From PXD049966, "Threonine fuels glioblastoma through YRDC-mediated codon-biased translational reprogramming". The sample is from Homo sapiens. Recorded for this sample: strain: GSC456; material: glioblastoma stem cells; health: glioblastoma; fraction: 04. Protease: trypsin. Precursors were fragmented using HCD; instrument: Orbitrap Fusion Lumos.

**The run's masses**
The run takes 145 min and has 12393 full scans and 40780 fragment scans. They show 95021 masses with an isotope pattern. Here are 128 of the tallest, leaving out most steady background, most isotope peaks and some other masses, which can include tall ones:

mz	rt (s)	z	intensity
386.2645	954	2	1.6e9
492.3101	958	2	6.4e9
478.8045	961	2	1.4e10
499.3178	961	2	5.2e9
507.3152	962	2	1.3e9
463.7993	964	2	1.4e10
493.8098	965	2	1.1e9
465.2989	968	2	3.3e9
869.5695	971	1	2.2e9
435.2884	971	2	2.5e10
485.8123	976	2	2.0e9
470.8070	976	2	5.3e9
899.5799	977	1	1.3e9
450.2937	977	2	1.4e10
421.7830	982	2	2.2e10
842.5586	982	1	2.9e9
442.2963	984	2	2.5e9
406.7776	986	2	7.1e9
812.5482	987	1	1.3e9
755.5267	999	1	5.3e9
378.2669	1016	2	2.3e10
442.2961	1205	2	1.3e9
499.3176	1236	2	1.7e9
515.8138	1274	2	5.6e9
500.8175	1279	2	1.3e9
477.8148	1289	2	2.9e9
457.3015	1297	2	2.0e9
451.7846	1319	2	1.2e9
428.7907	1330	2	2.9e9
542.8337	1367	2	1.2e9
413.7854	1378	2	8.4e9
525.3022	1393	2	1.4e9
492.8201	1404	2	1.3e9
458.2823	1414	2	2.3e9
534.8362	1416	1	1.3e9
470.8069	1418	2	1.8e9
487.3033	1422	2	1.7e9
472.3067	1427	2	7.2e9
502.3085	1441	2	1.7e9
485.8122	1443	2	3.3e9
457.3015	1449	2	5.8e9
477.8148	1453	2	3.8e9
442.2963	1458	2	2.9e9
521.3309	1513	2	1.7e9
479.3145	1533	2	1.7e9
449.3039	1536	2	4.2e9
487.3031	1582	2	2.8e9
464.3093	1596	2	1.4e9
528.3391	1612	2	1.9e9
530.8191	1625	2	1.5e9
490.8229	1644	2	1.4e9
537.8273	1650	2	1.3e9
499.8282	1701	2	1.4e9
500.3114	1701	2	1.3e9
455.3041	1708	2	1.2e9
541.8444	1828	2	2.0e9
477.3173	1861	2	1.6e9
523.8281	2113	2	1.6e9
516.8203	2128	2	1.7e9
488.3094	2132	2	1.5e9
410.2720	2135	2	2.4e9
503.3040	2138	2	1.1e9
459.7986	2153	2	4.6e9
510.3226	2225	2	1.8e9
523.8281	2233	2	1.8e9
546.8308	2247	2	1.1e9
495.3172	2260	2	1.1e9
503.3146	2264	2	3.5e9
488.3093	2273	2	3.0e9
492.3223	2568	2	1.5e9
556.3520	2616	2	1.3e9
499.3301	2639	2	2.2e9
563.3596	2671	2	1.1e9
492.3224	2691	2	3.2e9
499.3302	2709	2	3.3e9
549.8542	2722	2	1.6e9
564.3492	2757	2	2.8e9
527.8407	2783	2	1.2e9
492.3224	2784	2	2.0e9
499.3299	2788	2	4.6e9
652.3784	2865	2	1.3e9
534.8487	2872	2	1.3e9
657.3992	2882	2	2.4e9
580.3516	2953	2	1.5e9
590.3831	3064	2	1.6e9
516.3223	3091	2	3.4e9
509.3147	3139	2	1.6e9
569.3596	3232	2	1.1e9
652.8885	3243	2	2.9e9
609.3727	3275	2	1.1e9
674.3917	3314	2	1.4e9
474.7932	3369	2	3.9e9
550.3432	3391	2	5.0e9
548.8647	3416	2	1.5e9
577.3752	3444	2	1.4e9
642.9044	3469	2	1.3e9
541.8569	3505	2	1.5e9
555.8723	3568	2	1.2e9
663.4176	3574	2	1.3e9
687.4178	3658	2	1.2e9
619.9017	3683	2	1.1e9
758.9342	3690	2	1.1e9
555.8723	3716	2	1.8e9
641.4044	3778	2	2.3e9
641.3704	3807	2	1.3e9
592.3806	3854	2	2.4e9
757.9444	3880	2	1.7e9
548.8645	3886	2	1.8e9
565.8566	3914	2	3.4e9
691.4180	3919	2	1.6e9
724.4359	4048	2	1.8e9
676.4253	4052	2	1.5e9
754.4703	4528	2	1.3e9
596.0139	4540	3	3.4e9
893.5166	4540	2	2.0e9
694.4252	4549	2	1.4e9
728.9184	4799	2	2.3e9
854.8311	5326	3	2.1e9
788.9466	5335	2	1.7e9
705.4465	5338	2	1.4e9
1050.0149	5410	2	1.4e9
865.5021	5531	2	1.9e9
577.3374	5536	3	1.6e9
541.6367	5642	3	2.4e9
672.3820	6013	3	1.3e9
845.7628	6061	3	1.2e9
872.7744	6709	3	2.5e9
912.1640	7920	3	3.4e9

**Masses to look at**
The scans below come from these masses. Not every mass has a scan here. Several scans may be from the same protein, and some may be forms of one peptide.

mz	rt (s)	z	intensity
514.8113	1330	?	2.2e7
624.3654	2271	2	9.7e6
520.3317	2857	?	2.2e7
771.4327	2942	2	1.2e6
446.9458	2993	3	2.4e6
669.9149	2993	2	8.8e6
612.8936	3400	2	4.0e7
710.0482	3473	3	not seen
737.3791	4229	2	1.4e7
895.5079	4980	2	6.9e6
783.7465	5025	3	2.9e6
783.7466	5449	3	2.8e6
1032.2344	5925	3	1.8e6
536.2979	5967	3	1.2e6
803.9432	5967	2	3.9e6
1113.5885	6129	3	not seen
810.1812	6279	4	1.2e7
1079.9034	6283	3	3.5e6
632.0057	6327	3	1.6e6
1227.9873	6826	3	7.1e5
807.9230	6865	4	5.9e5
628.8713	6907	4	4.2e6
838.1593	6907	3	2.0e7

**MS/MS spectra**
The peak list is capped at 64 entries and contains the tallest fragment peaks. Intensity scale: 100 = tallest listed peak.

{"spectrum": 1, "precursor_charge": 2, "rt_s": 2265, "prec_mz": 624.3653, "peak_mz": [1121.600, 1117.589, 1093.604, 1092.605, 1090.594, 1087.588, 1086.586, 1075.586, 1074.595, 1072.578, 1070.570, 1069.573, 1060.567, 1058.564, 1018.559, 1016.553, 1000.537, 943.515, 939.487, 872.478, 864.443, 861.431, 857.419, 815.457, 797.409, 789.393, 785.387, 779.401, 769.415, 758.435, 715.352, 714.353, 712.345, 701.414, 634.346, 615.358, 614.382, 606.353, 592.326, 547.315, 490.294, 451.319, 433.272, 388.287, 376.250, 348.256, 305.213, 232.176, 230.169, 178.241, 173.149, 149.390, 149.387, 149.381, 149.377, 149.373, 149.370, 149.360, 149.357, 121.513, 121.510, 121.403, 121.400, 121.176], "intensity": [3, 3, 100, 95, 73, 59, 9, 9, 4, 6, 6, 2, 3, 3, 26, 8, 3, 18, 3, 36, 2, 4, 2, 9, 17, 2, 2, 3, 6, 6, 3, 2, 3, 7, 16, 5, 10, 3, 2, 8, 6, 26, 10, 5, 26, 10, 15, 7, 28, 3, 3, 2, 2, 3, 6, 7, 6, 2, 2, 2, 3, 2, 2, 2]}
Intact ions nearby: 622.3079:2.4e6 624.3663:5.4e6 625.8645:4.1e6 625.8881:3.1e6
Match: (tmtpro)-AGGGSYK(tmtpro)
Assignment confidence: near certain
From: ATP-dependent RNA helicase DDX1 (DDX1, Q92499)
Fragment ions: 305.213 [cleaved tag], 348.256 [a1], 376.250 [b1], 433.272 [b2], 451.319 [y1], 490.294 [b3], 547.315 [b4], 606.353 [a5], 614.382 [y2], 615.358 [prec-H2O^2], 634.346 [b5], 701.414 [y3], 758.435 [y4], 769.415 [a6], 779.401 [b6-H2O], 797.409 [b6], 815.457 [y5], 872.478 [y6]

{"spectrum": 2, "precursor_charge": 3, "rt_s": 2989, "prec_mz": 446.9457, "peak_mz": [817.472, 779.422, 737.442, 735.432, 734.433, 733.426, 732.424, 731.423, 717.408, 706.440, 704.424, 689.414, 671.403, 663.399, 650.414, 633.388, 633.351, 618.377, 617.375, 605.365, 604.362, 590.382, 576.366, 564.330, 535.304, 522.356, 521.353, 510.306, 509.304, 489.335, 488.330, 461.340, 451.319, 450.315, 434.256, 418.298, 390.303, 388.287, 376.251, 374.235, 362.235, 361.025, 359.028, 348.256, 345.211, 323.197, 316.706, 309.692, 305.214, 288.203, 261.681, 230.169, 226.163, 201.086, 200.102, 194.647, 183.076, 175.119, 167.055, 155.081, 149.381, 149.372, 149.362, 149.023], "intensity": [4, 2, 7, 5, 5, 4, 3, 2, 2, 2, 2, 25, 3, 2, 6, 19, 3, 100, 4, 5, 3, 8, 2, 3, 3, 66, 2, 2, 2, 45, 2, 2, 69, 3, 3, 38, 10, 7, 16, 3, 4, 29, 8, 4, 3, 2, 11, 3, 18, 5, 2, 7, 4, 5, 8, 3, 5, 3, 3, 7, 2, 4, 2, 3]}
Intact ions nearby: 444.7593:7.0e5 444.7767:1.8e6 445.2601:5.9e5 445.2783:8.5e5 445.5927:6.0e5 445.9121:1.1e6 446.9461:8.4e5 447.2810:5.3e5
Match: (tmtpro)-IAEAQAK(tmtpro)
Assignment confidence: near certain
From: Arginine and glutamate-rich protein 1 (ARGLU1, Q9NWB6)
Fragment ions: 183.076 [int(AE-H2O)], 200.102 [int(AQ)], 201.086 [int(AE)], 226.163 [y1^2], 261.681 [y2^2], 305.214 [cleaved tag], 390.303 [a1], 418.298 [b1], 451.319 [y1], 461.340 [a2], 489.335 [b2], 522.356 [y2], 590.382 [a3], 618.377 [b3], 633.388 [y3-NH3], 650.414 [y3], 671.403 [b4-H2O], 689.414 [b4], 704.424 [y4-NH3], 817.472 [b5]

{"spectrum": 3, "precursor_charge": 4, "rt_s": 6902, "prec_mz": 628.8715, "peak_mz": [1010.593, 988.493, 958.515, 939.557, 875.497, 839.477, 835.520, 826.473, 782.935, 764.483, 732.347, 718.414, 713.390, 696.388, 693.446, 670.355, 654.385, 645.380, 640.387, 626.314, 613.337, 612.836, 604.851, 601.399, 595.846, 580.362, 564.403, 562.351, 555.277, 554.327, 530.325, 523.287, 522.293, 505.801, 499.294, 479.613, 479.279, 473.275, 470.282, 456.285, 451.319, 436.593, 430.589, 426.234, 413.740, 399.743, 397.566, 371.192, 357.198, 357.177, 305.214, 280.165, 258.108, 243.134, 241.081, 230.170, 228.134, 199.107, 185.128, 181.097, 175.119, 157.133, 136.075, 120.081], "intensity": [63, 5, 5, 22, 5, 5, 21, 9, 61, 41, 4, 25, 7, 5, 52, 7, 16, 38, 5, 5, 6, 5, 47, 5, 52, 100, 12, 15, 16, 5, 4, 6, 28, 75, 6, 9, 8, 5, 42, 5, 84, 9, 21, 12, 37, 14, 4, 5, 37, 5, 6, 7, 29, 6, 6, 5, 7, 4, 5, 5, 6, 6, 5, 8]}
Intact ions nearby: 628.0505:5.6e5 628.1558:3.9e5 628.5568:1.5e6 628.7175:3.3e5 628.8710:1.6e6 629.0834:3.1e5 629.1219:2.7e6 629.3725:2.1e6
Match: (tmtpro)-GHVDILAPTVQELAALEK(tmtpro)
Assignment confidence: near certain
From: ATP-dependent RNA helicase DDX1 (DDX1, Q92499)
Fragment ions: 157.133 [int(LA-CO)], 181.097 [int(PT-H2O)], 185.128 [int(LA)], 199.107 [int(PT)], 228.134 [int(VQ)], 243.134 [int(EL)], 258.108 [int(QE)], 305.214 [cleaved tag], 357.177 [int(VQE)], 357.198 [b4^2], 371.192 [int(QEL)], 413.740 [b5^2], 426.234 [int(PTVQ)], 451.319 [y1], 470.282 [b6^2], 499.294 [b2], 505.801 [b7^2], 530.325 [y7-H2O^2], 554.327 [b8^2], 555.277 [int(PTVQE)], 562.351 [y2-H2O], 580.362 [y2], 595.846 [b9-H2O^2], 604.851 [b9^2], 645.380 [b10-H2O^2], 654.385 [b10^2], 693.446 [y3], 713.390 [b4], 718.414 [b11^2], 764.483 [y4], 782.935 [b12^2], 826.473 [b5], 835.520 [y5], 839.477 [b13^2], 939.557 [b6], 1010.593 [b7]

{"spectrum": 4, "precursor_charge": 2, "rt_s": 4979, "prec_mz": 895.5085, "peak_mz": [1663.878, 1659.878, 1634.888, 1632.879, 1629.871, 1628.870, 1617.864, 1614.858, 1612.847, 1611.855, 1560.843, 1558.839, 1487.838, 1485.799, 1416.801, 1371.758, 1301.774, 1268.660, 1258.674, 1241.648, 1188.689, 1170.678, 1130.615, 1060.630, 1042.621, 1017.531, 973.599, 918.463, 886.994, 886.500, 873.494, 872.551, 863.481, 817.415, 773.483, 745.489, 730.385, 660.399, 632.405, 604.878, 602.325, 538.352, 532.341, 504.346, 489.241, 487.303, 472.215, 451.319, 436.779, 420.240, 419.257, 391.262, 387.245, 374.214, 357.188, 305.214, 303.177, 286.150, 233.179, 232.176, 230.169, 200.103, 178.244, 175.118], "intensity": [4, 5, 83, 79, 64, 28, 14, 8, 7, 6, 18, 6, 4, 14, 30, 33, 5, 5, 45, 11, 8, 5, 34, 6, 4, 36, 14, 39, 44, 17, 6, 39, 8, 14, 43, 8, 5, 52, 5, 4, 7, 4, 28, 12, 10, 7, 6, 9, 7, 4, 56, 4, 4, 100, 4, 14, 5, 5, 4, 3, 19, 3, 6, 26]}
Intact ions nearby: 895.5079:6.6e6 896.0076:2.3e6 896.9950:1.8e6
Match: (tmtpro)-NIQLVTSQIDAQR
Assignment confidence: near certain
From: THO complex subunit 4 (ALYREF, Q86V81)
Fragment ions: 175.118 [y1], 200.103 [int(AQ)], 286.150 [y2-NH3], 303.177 [y2], 305.214 [cleaved tag], 357.188 [y3-NH3], 374.214 [y3], 391.262 [a1], 419.257 [b1], 472.215 [y4-NH3], 489.241 [y4], 504.346 [a2], 532.341 [b2], 602.325 [y5], 632.405 [a3], 660.399 [b3], 730.385 [y6], 745.489 [a4], 773.483 [b4], 817.415 [y7], 872.551 [b5], 886.500 [prec-H2O^2], 886.994 [prec-NH3^2], 918.463 [y8], 973.599 [b6], 1017.531 [y9], 1042.621 [b7-H2O], 1060.630 [b7], 1130.615 [y10], 1170.678 [b8-H2O], 1188.689 [b8], 1241.648 [y11-NH3], 1258.674 [y11], 1301.774 [b9], 1371.758 [y12], 1416.801 [b10], 1487.838 [b11]

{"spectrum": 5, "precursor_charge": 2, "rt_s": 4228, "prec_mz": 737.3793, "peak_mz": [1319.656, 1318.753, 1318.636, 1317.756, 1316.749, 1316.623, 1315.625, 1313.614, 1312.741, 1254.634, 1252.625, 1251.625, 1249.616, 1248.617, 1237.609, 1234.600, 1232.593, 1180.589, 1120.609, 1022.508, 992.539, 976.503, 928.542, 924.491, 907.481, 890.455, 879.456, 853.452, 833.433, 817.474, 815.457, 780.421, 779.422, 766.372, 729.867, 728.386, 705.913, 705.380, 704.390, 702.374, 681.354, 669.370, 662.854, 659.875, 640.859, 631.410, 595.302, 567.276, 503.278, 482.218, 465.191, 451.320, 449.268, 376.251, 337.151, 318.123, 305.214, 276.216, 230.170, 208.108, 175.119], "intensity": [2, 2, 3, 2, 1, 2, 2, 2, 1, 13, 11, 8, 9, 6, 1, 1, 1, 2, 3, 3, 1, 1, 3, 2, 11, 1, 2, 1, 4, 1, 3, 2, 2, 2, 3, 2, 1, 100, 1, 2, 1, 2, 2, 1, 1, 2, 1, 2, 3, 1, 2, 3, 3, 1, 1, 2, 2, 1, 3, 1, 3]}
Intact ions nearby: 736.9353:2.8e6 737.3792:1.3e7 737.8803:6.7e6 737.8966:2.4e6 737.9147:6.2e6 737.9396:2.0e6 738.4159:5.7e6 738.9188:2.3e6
Match: (tmtpro)-M(ox)DQAIIFC(cam)R
Assignment confidence: very likely
From: ATP-dependent RNA helicase DDX1 (DDX1, Q92499)
Fragment ions: 175.119 [y1], 305.214 [cleaved tag], 318.123 [y2-NH3], 465.191 [y3-NH3], 482.218 [y3], 503.278 [b2-CH4SO], 567.276 [b2], 595.302 [y4], 702.374 [b4-CH4SO], 705.380 [prec-CH4SO^2], 766.372 [b4], 779.422 [y6], 815.457 [b5-CH4SO], 879.456 [b5], 890.455 [y7-NH3], 907.481 [y7], 928.542 [b6-CH4SO], 992.539 [b6], 1022.508 [y8]

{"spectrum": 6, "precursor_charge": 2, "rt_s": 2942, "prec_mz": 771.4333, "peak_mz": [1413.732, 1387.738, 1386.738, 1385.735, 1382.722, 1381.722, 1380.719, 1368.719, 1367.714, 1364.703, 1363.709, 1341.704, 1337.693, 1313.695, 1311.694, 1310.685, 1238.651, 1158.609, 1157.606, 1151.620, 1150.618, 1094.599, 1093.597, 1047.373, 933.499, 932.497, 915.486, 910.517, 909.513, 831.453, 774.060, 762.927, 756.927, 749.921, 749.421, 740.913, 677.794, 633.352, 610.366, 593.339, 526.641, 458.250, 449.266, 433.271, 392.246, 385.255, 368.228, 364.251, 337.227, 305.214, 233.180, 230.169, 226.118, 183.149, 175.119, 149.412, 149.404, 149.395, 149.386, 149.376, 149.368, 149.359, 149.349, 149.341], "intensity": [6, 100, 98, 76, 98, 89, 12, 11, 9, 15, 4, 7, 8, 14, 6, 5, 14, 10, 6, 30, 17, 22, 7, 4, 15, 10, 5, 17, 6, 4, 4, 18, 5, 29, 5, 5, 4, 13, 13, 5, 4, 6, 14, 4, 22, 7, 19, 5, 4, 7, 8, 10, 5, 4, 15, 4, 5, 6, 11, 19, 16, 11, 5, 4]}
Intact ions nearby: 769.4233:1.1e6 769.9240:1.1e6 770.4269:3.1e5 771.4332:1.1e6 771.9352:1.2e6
Match: (tmtpro)-SGPSPTTPQPLR
Assignment confidence: near certain
From: Centrosomal protein of 170 kDa protein B (CEP170B, Q9Y4F5)
Fragment ions: 175.119 [y1], 305.214 [cleaved tag], 364.251 [a1], 368.228 [y3-NH3], 385.255 [y3], 392.246 [b1], 449.266 [b2], 593.339 [y5-NH3], 610.366 [y5], 633.352 [b4], 831.453 [b6], 909.513 [y8], 932.497 [b7], 1093.597 [y10], 1150.618 [y11], 1157.606 [b9]

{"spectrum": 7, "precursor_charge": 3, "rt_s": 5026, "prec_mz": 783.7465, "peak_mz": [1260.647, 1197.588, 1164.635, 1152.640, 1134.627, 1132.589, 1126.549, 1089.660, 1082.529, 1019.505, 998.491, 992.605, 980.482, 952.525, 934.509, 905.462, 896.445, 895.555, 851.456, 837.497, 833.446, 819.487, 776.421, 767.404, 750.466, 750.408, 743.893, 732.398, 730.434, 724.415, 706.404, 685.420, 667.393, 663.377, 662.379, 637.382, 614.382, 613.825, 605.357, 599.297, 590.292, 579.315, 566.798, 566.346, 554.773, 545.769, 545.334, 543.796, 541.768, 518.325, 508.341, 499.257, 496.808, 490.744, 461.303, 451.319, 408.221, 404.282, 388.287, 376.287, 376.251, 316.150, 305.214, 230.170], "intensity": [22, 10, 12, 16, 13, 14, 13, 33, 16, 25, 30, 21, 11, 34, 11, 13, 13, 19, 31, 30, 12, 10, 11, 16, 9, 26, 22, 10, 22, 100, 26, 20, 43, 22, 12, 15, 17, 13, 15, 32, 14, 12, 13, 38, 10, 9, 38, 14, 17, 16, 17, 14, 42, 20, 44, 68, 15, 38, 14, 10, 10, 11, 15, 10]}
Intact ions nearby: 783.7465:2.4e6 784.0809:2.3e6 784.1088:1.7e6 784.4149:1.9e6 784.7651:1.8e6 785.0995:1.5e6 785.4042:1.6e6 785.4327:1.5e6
Match: (tmtpro)-VGW(ox)STM(ox)QASLDLGTDK(tmtpro)
Assignment confidence: very likely
From: ATP-dependent RNA helicase DDX1 (DDX1, Q92499)
Fragment ions: 305.214 [cleaved tag], 316.150 [int(SLD)], 376.287 [a1], 404.282 [b1], 451.319 [y1], 461.303 [b2], 566.346 [y2], 663.377 [b3], 667.393 [y3], 706.404 [y4-H2O], 724.415 [y4], 732.398 [b4-H2O], 750.408 [b4], 819.487 [y5-H2O], 833.446 [b5-H2O], 837.497 [y5], 851.456 [b5], 934.509 [y6-H2O], 952.525 [y6], 980.482 [b6-H2O], 998.491 [b6], 1126.549 [b7], 1134.627 [y8-H2O], 1152.640 [y8], 1197.588 [b8]

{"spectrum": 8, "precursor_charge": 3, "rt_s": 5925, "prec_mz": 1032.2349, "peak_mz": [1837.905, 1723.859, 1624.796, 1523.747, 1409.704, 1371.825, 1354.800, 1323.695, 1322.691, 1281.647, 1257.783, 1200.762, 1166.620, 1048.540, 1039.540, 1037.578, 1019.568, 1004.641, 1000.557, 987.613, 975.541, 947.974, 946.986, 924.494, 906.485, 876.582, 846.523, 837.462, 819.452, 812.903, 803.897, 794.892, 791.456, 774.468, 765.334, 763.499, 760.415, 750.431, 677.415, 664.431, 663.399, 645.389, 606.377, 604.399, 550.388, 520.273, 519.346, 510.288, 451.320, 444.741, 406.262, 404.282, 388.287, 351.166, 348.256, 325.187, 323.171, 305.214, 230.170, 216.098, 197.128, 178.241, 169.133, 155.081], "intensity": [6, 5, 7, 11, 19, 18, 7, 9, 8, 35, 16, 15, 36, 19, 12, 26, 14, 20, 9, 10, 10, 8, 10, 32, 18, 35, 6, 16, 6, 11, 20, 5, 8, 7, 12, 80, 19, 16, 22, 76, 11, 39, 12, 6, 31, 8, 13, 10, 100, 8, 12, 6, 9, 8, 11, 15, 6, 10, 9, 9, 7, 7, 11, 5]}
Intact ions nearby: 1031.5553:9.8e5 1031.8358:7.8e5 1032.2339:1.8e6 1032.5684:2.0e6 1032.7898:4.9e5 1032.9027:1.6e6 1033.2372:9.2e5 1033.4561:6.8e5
Match: (tmtpro)-TLSGSSSLEDQNTVNGPVQIVNVK(tmtpro)
Assignment confidence: near certain
From: Serine/threonine-protein kinase SMG1 (SMG1, Q96Q15)
Fragment ions: 155.081 [int(GP)], 169.133 [int(PV-CO)], 197.128 [int(PV)], 216.098 [int(NT)], 305.214 [cleaved tag], 325.187 [int(PVQ)], 406.262 [b1], 451.320 [y1], 519.346 [b2], 550.388 [y2], 606.377 [b3], 645.389 [b4-H2O], 663.399 [b4], 664.431 [y3], 750.431 [b5], 763.499 [y4], 819.452 [b6-H2O], 837.462 [b6], 876.582 [y5], 906.485 [b7-H2O], 924.494 [b7], 987.613 [y6-NH3], 1004.641 [y6], 1019.568 [b8-H2O], 1037.578 [b8], 1166.620 [b9], 1200.762 [y8], 1257.783 [y9], 1281.647 [b10], 1354.800 [y10-NH3], 1371.825 [y10], 1409.704 [b11], 1523.747 [b12], 1624.796 [b13], 1723.859 [b14], 1837.905 [b15]

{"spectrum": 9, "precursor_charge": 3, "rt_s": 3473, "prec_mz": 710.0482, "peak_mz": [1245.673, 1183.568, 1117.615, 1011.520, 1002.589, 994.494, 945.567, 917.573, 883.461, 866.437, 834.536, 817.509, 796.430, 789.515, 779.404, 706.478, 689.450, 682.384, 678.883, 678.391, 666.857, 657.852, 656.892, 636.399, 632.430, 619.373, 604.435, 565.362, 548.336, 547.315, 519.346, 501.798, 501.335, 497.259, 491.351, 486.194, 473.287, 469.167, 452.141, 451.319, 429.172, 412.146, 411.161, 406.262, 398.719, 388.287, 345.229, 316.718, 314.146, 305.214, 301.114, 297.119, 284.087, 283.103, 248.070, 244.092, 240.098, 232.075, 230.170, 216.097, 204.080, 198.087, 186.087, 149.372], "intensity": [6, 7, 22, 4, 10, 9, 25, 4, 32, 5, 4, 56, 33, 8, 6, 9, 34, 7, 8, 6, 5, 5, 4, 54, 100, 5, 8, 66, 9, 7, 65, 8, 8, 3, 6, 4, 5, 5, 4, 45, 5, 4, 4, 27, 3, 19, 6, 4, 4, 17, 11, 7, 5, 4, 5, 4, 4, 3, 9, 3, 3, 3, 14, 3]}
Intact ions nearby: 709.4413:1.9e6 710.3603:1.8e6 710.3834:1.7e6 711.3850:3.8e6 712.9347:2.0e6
Match: (tmtpro)-TIIGQQGDQSC(cam)ANK(tmtpro)
Assignment confidence: near certain
From: Replication factor C subunit 1 (RFC1, P35251)
Fragment ions: 186.087 [int(GQ)], 198.087 [int(QS-H2O)], 204.080 [int(C(cam)A-CO)], 216.097 [int(QS)], 232.075 [int(C(cam)A)], 244.092 [int(DQ)], 248.070 [int(SC(cam))], 301.114 [int(QGD)], 305.214 [cleaved tag], 314.146 [int(GQQ)], 398.719 [y4^2], 406.262 [b1], 429.172 [int(QQGD)], 451.319 [y1], 491.351 [a2], 497.259 [y6-H2O^2], 501.335 [b2-H2O], 519.346 [b2], 548.336 [y2-NH3], 565.362 [y2], 604.435 [a3], 619.373 [y3-NH3], 632.430 [b3], 636.399 [y3], 689.450 [b4], 779.404 [y4-NH3], 789.515 [a5], 796.430 [y4], 817.509 [b5], 866.437 [y5-NH3], 883.461 [y5], 917.573 [a6], 945.567 [b6], 994.494 [y6-NH3], 1002.589 [b7], 1011.520 [y6], 1117.615 [b8], 1183.568 [y8], 1245.673 [b9]

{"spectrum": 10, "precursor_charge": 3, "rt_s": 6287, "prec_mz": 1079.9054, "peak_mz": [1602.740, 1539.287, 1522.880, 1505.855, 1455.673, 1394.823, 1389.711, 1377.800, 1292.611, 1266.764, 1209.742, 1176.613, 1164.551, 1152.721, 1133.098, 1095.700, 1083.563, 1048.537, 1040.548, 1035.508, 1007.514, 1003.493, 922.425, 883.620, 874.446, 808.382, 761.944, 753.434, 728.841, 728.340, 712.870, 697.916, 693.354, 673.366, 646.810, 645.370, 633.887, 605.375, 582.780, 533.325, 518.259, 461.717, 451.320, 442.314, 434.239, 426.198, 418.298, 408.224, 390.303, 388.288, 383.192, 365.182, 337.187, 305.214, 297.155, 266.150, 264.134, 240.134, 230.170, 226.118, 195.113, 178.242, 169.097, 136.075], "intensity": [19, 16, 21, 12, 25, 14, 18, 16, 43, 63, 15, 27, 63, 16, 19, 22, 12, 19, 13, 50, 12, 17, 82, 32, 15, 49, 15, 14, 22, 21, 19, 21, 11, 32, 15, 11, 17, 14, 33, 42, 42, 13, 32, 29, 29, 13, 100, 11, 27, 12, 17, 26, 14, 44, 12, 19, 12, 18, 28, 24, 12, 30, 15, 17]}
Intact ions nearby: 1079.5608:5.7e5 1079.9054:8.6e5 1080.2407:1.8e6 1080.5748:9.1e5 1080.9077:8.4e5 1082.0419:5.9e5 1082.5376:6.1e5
Match: (tmtpro)-IDC(cam)DNLEQYFIQQGGGPDK(tmtpro)K(tmtpro)
Assignment confidence: near certain
From: ATP-dependent RNA helicase DDX1 (DDX1, Q92499)
Fragment ions: 136.075 [immonium Y], 305.214 [cleaved tag], 390.303 [a1], 418.298 [b1], 442.314 [y2^2], 451.320 [y1], 533.325 [b2], 605.375 [y6^2], 633.887 [y7^2], 693.354 [b3], 697.916 [y8^2], 753.434 [y9-NH3^2], 761.944 [y9^2], 808.382 [b4], 883.620 [y2], 922.425 [b5], 1007.514 [a6], 1035.508 [b6], 1095.700 [y4], 1152.721 [y5], 1164.551 [b7], 1209.742 [y6], 1266.764 [y7], 1292.611 [b8], 1377.800 [y8-NH3], 1394.823 [y8], 1455.673 [b9], 1505.855 [y9-NH3], 1522.880 [y9], 1602.740 [b10]

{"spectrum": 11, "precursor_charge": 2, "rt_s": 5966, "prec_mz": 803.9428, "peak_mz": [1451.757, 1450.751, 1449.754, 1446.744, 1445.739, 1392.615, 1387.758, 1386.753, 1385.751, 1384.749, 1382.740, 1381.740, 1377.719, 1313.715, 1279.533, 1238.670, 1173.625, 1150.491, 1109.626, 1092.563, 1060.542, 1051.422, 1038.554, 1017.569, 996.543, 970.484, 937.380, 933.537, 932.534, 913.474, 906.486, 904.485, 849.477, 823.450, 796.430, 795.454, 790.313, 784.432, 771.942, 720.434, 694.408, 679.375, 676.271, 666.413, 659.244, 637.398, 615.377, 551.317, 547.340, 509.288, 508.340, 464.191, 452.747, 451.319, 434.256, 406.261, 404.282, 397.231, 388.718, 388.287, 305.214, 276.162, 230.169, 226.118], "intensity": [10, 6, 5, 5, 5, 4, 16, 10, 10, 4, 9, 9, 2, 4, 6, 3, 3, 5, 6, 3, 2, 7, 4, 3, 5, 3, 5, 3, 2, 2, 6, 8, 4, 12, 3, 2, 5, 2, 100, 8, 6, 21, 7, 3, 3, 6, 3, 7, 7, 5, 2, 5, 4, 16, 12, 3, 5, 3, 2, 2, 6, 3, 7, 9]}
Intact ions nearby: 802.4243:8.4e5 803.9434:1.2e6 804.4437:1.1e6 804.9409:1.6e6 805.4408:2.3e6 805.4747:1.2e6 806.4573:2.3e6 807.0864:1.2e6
Match: (tmtpro)-ELFEM(ox)WK(tmtpro)
Assignment confidence: near certain
From: Large ribosomal subunit protein mL44 (MRPL44, Q9H9J2)
Fragment ions: 305.214 [cleaved tag], 406.261 [a1], 434.256 [b1], 451.319 [y1], 547.340 [b2], 637.398 [y2], 666.413 [a3], 694.408 [b3], 720.434 [y3-CH4SO], 771.942 [prec-CH4SO^2], 784.432 [y3], 795.454 [a4], 823.450 [b4], 849.477 [y4-CH4SO], 906.486 [b5-CH4SO], 913.474 [y4], 970.484 [b5], 996.543 [y5-CH4SO], 1060.542 [y5], 1092.563 [b6-CH4SO], 1109.626 [y6-CH4SO], 1173.625 [y6]

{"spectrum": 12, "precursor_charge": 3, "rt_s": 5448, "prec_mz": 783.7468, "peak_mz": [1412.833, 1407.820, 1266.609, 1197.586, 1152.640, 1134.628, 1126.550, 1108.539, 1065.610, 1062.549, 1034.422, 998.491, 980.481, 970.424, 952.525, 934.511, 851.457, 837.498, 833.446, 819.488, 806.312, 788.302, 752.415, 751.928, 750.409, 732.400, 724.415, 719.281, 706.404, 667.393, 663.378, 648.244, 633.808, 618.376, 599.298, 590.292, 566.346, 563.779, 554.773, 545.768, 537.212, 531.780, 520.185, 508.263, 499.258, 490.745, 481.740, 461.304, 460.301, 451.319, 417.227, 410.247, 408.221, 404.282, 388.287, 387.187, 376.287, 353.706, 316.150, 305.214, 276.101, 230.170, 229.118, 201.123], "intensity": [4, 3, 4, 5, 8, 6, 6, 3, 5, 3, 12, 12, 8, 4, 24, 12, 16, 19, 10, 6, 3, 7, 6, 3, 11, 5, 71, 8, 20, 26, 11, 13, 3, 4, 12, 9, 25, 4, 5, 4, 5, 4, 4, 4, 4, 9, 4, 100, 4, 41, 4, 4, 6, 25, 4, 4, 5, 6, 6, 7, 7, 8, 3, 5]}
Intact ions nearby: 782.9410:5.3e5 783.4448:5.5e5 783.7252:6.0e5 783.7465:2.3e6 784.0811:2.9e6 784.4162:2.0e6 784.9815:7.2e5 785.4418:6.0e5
Same precursor as scan 7, but 7 min later. Shared peaks include that scan's b8, y1, y2, y3, y4, y5, y6 and y8.
Match: (tmtpro)-VGW(ox)STM(ox)QASLDLGTDK(tmtpro)
Assignment confidence: very likely
From: ATP-dependent RNA helicase DDX1 (DDX1, Q92499)
Fragment ions: 201.123 [int(SL)], 229.118 [int(LD)], 276.101 [int(M(ox)Q)], 305.214 [cleaved tag], 316.150 [int(SLD)], 353.706 [y4-H2O^2], 376.287 [a1], 387.187 [int(ASLD)], 404.282 [b1], 410.247 [y5-H2O^2], 451.319 [y1], 461.304 [b2], 566.346 [y2], 663.378 [b3], 667.393 [y3], 706.404 [y4-H2O], 724.415 [y4], 732.400 [b4-H2O], 750.409 [b4], 819.488 [y5-H2O], 833.446 [b5-H2O], 837.498 [y5], 851.457 [b5], 934.511 [y6-H2O], 952.525 [y6], 980.481 [b6-H2O], 998.491 [b6], 1062.549 [b7-CH4SO], 1065.610 [y7], 1108.539 [b7-H2O], 1126.550 [b7], 1134.628 [y8-H2O], 1152.640 [y8], 1197.586 [b8], 1266.609 [b9-H2O]

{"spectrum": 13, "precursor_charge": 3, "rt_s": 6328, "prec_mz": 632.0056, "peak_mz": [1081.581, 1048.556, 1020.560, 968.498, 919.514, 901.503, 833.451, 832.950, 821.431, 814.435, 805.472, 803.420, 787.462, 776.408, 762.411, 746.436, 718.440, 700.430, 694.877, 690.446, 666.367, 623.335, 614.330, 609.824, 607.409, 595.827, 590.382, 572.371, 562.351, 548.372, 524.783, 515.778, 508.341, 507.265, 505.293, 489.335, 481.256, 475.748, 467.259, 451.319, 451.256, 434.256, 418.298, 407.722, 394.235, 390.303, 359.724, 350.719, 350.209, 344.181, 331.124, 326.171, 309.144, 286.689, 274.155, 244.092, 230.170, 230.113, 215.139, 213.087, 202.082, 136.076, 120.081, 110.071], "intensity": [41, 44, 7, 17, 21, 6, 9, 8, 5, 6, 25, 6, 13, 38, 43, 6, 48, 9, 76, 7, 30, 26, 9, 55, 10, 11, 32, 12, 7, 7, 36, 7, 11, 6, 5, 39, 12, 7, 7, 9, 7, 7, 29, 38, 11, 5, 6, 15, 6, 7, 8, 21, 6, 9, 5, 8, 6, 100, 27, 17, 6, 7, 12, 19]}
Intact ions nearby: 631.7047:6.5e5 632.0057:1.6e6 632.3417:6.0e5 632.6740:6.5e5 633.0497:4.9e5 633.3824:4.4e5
Match: (tmtpro)-EAQTSFLHLGYLPN
Assignment confidence: near certain
From: ATP-dependent RNA helicase DDX1 (DDX1, Q92499)
Fragment ions: 110.071 [immonium H], 120.081 [immonium F], 136.076 [immonium Y], 213.087 [y2-NH3], 230.113 [y2], 326.171 [y3-NH3], 434.256 [b1], 505.293 [b2], 609.824 [b8^2], 666.367 [b9^2], 694.877 [b10^2], 776.408 [b11^2], 803.420 [b5-H2O], 821.431 [b5], 832.950 [b12^2], 833.451 [b12^2 iso1], 968.498 [b6], 1081.581 [b7]

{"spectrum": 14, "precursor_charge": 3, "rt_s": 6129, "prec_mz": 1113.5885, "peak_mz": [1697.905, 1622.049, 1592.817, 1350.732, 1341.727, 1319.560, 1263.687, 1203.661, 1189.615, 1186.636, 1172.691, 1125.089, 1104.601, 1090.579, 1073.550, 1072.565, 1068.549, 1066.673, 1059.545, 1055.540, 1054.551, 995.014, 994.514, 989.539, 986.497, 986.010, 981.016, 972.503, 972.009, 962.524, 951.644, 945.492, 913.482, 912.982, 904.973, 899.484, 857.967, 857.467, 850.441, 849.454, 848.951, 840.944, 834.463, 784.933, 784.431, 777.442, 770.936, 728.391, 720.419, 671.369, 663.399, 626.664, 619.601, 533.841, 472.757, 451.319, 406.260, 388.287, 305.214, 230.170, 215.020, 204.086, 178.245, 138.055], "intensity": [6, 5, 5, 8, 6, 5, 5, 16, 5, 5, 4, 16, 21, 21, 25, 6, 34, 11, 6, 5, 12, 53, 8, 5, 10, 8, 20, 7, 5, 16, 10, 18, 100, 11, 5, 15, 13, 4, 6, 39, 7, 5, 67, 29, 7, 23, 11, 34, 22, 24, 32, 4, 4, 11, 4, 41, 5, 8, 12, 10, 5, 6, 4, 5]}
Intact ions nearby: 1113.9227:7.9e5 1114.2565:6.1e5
Match: (tmtpro)-TK(tmtpro)IDC(cam)DNLEQYFIQQGGGPDK(tmtpro)
Assignment confidence: near certain
From: ATP-dependent RNA helicase DDX1 (DDX1, Q92499)
Fragment ions: 305.214 [cleaved tag], 406.260 [b1], 451.319 [y1], 472.757 [y7-H2O^2], 533.841 [b4^2], 663.399 [y3], 671.369 [b6^2], 720.419 [y4], 728.391 [b7^2], 777.442 [y5], 784.933 [b8^2], 834.463 [y6], 840.944 [b9-NH3^2], 849.454 [b9^2], 904.973 [b10-NH3^2], 913.482 [b10^2], 945.492 [y7-NH3], 951.644 [b3], 962.524 [y7], 986.010 [b11-H2O^2], 986.497 [b11-NH3^2], 995.014 [b11^2], 1059.545 [b12-H2O^2], 1066.673 [b4], 1068.549 [b12^2], 1072.565 [y8-H2O], 1073.550 [y8-NH3], 1090.579 [y8], 1125.089 [b13^2], 1186.636 [y9-NH3], 1203.661 [y9], 1341.727 [b6], 1350.732 [y10], 1697.905 [b9]

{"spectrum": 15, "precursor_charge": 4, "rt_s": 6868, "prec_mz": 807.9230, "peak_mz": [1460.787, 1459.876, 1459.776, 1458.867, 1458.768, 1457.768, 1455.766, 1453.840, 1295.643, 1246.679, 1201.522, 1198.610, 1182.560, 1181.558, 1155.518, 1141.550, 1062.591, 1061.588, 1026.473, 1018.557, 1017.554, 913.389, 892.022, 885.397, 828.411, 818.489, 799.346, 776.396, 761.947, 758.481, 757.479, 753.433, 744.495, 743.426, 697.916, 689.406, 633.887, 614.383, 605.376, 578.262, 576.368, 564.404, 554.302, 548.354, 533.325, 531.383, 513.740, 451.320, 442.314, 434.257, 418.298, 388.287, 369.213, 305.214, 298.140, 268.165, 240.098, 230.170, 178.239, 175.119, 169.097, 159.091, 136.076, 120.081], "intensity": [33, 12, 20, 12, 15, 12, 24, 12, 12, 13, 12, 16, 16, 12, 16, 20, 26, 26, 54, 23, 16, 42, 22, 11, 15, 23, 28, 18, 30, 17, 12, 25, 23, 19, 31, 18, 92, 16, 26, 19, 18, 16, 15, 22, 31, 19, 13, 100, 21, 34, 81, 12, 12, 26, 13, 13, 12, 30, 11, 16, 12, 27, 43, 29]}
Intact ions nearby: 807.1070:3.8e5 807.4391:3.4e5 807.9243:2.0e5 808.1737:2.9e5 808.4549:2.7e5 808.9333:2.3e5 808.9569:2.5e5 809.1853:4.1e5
Relative to scan 10, the neutral mass is about 9.03 Da lighter. The peaks in common include that scan's b1, b2, y1, y2^2, y6^2, y7^2, y8^2 and y9^2. Shifted by that mass: that scan's b4 to 799.346, b5 to 913.389, b6 to 1026.473, b7 to 1155.518.
Match: (tmtpro)-IDC(triox)DNLEQYFIQQGGGPDK(tmtpro)K(tmtpro)
Assignment confidence: very likely
From: ATP-dependent RNA helicase DDX1 (DDX1, Q92499)
Fragment ions: 120.081 [immonium F], 136.076 [immonium Y], 305.214 [cleaved tag], 418.298 [b1], 442.314 [y2^2], 451.320 [y1], 533.325 [b2], 548.354 [y4^2], 605.376 [y6^2], 633.887 [y7^2], 689.406 [y8-NH3^2], 697.916 [y8^2], 753.433 [y9-NH3^2], 761.947 [y9^2], 799.346 [b4], 818.489 [y10^2], 885.397 [a5], 892.022 [y11^2], 913.389 [b5], 1026.473 [b6], 1155.518 [b7]

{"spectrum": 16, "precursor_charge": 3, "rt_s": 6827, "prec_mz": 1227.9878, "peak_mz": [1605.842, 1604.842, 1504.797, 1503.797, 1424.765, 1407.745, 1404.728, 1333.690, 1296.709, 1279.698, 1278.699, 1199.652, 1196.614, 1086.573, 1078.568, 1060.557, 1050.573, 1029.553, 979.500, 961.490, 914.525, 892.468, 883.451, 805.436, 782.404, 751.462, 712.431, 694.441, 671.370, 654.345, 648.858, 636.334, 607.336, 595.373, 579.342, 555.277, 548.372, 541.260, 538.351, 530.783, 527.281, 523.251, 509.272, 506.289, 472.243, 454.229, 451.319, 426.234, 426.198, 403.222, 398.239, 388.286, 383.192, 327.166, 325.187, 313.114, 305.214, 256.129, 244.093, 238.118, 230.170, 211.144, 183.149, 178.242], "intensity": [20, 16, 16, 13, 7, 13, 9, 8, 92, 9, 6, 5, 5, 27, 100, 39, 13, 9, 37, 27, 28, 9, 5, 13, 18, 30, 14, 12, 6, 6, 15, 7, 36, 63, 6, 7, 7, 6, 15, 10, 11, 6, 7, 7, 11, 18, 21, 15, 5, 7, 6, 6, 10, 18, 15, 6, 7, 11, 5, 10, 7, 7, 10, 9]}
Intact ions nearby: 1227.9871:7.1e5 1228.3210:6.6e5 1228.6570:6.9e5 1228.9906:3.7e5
Match: (tmtpro)-SNTPTSSVPSAAVTPLNESLQPLGDYGVGSK(tmtpro)
Assignment confidence: near certain
From: C-Jun-amino-terminal kinase-interacting protein 3 (MAPK8IP3, Q9UPT6)
Fragment ions: 183.149 [int(PL-CO)], 211.144 [int(PL)], 238.118 [int(PSA-H2O)], 244.093 [int(NE)], 256.129 [int(PSA)], 305.214 [cleaved tag], 325.187 [int(PLN)], 327.166 [int(PSAA)], 383.192 [int(PLGD)], 426.234 [int(TPLN)], 451.319 [y1], 454.229 [int(PLNE)], 506.289 [b2], 527.281 [int(PSAAVT)], 538.351 [y2], 541.260 [int(PLNES)], 579.342 [a3], 595.373 [y3], 607.336 [b3], 648.858 [y10^2], 654.345 [int(PLNESL)], 694.441 [y4], 751.462 [y5], 805.436 [b5], 892.468 [b6], 914.525 [y6], 961.490 [b7-H2O], 979.500 [b7], 1029.553 [y7], 1050.573 [a8], 1060.557 [b8-H2O], 1078.568 [b8], 1086.573 [y8], 1199.652 [y9], 1278.699 [y10-H2O], 1279.698 [y10-H2O iso1], 1296.709 [y10], 1333.690 [b11], 1404.728 [b12], 1407.745 [y11-NH3], 1424.765 [y11], 1503.797 [b13], 1504.797 [b13 iso1], 1604.842 [b14], 1605.842 [b14 iso1]

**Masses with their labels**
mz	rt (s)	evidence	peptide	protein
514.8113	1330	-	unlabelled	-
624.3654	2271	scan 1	(tmtpro)-AGGGSYK(tmtpro)	DDX1
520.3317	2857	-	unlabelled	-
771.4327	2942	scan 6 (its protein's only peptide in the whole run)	(tmtpro)-SGPSPTTPQPLR	CEP170B (rests on one peptide)
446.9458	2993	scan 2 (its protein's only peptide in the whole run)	(tmtpro)-IAEAQAK(tmtpro)	ARGLU1 (rests on one peptide)
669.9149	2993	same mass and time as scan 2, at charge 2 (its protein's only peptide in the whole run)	(tmtpro)-IAEAQAK(tmtpro)	ARGLU1 (rests on one peptide)
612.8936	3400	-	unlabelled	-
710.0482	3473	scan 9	(tmtpro)-TIIGQQGDQSC(cam)ANK(tmtpro)	RFC1
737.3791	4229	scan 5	(tmtpro)-M(ox)DQAIIFC(cam)R	DDX1
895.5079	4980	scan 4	(tmtpro)-NIQLVTSQIDAQR	ALYREF
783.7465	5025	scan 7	(tmtpro)-VGW(ox)STM(ox)QASLDLGTDK(tmtpro)	DDX1
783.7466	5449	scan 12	(tmtpro)-VGW(ox)STM(ox)QASLDLGTDK(tmtpro)	DDX1
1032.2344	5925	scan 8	(tmtpro)-TLSGSSSLEDQNTVNGPVQIVNVK(tmtpro)	SMG1
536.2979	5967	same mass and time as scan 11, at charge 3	(tmtpro)-ELFEM(ox)WK(tmtpro)	MRPL44
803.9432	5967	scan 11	(tmtpro)-ELFEM(ox)WK(tmtpro)	MRPL44
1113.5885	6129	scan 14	(tmtpro)-TK(tmtpro)IDC(cam)DNLEQYFIQQGGGPDK(tmtpro)	DDX1
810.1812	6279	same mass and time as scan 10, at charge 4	(tmtpro)-IDC(cam)DNLEQYFIQQGGGPDK(tmtpro)K(tmtpro)	DDX1
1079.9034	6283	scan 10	(tmtpro)-IDC(cam)DNLEQYFIQQGGGPDK(tmtpro)K(tmtpro)	DDX1
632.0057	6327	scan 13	(tmtpro)-EAQTSFLHLGYLPN	DDX1
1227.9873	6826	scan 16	(tmtpro)-SNTPTSSVPSAAVTPLNESLQPLGDYGVGSK(tmtpro)	MAPK8IP3
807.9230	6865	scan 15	(tmtpro)-IDC(triox)DNLEQYFIQQGGGPDK(tmtpro)K(tmtpro)	DDX1
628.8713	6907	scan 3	(tmtpro)-GHVDILAPTVQELAALEK(tmtpro)	DDX1
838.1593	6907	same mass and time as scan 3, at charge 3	(tmtpro)-GHVDILAPTVQELAALEK(tmtpro)	DDX1

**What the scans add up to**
- Scans 1, 3, 5, 7, 10, 12, 13, 14 and 15: 7 peptides of ATP-dependent RNA helicase DDX1 (DDX1, Q92499). These scans cover residues 147-162, 506-536 and 696-734 of its 740 residues.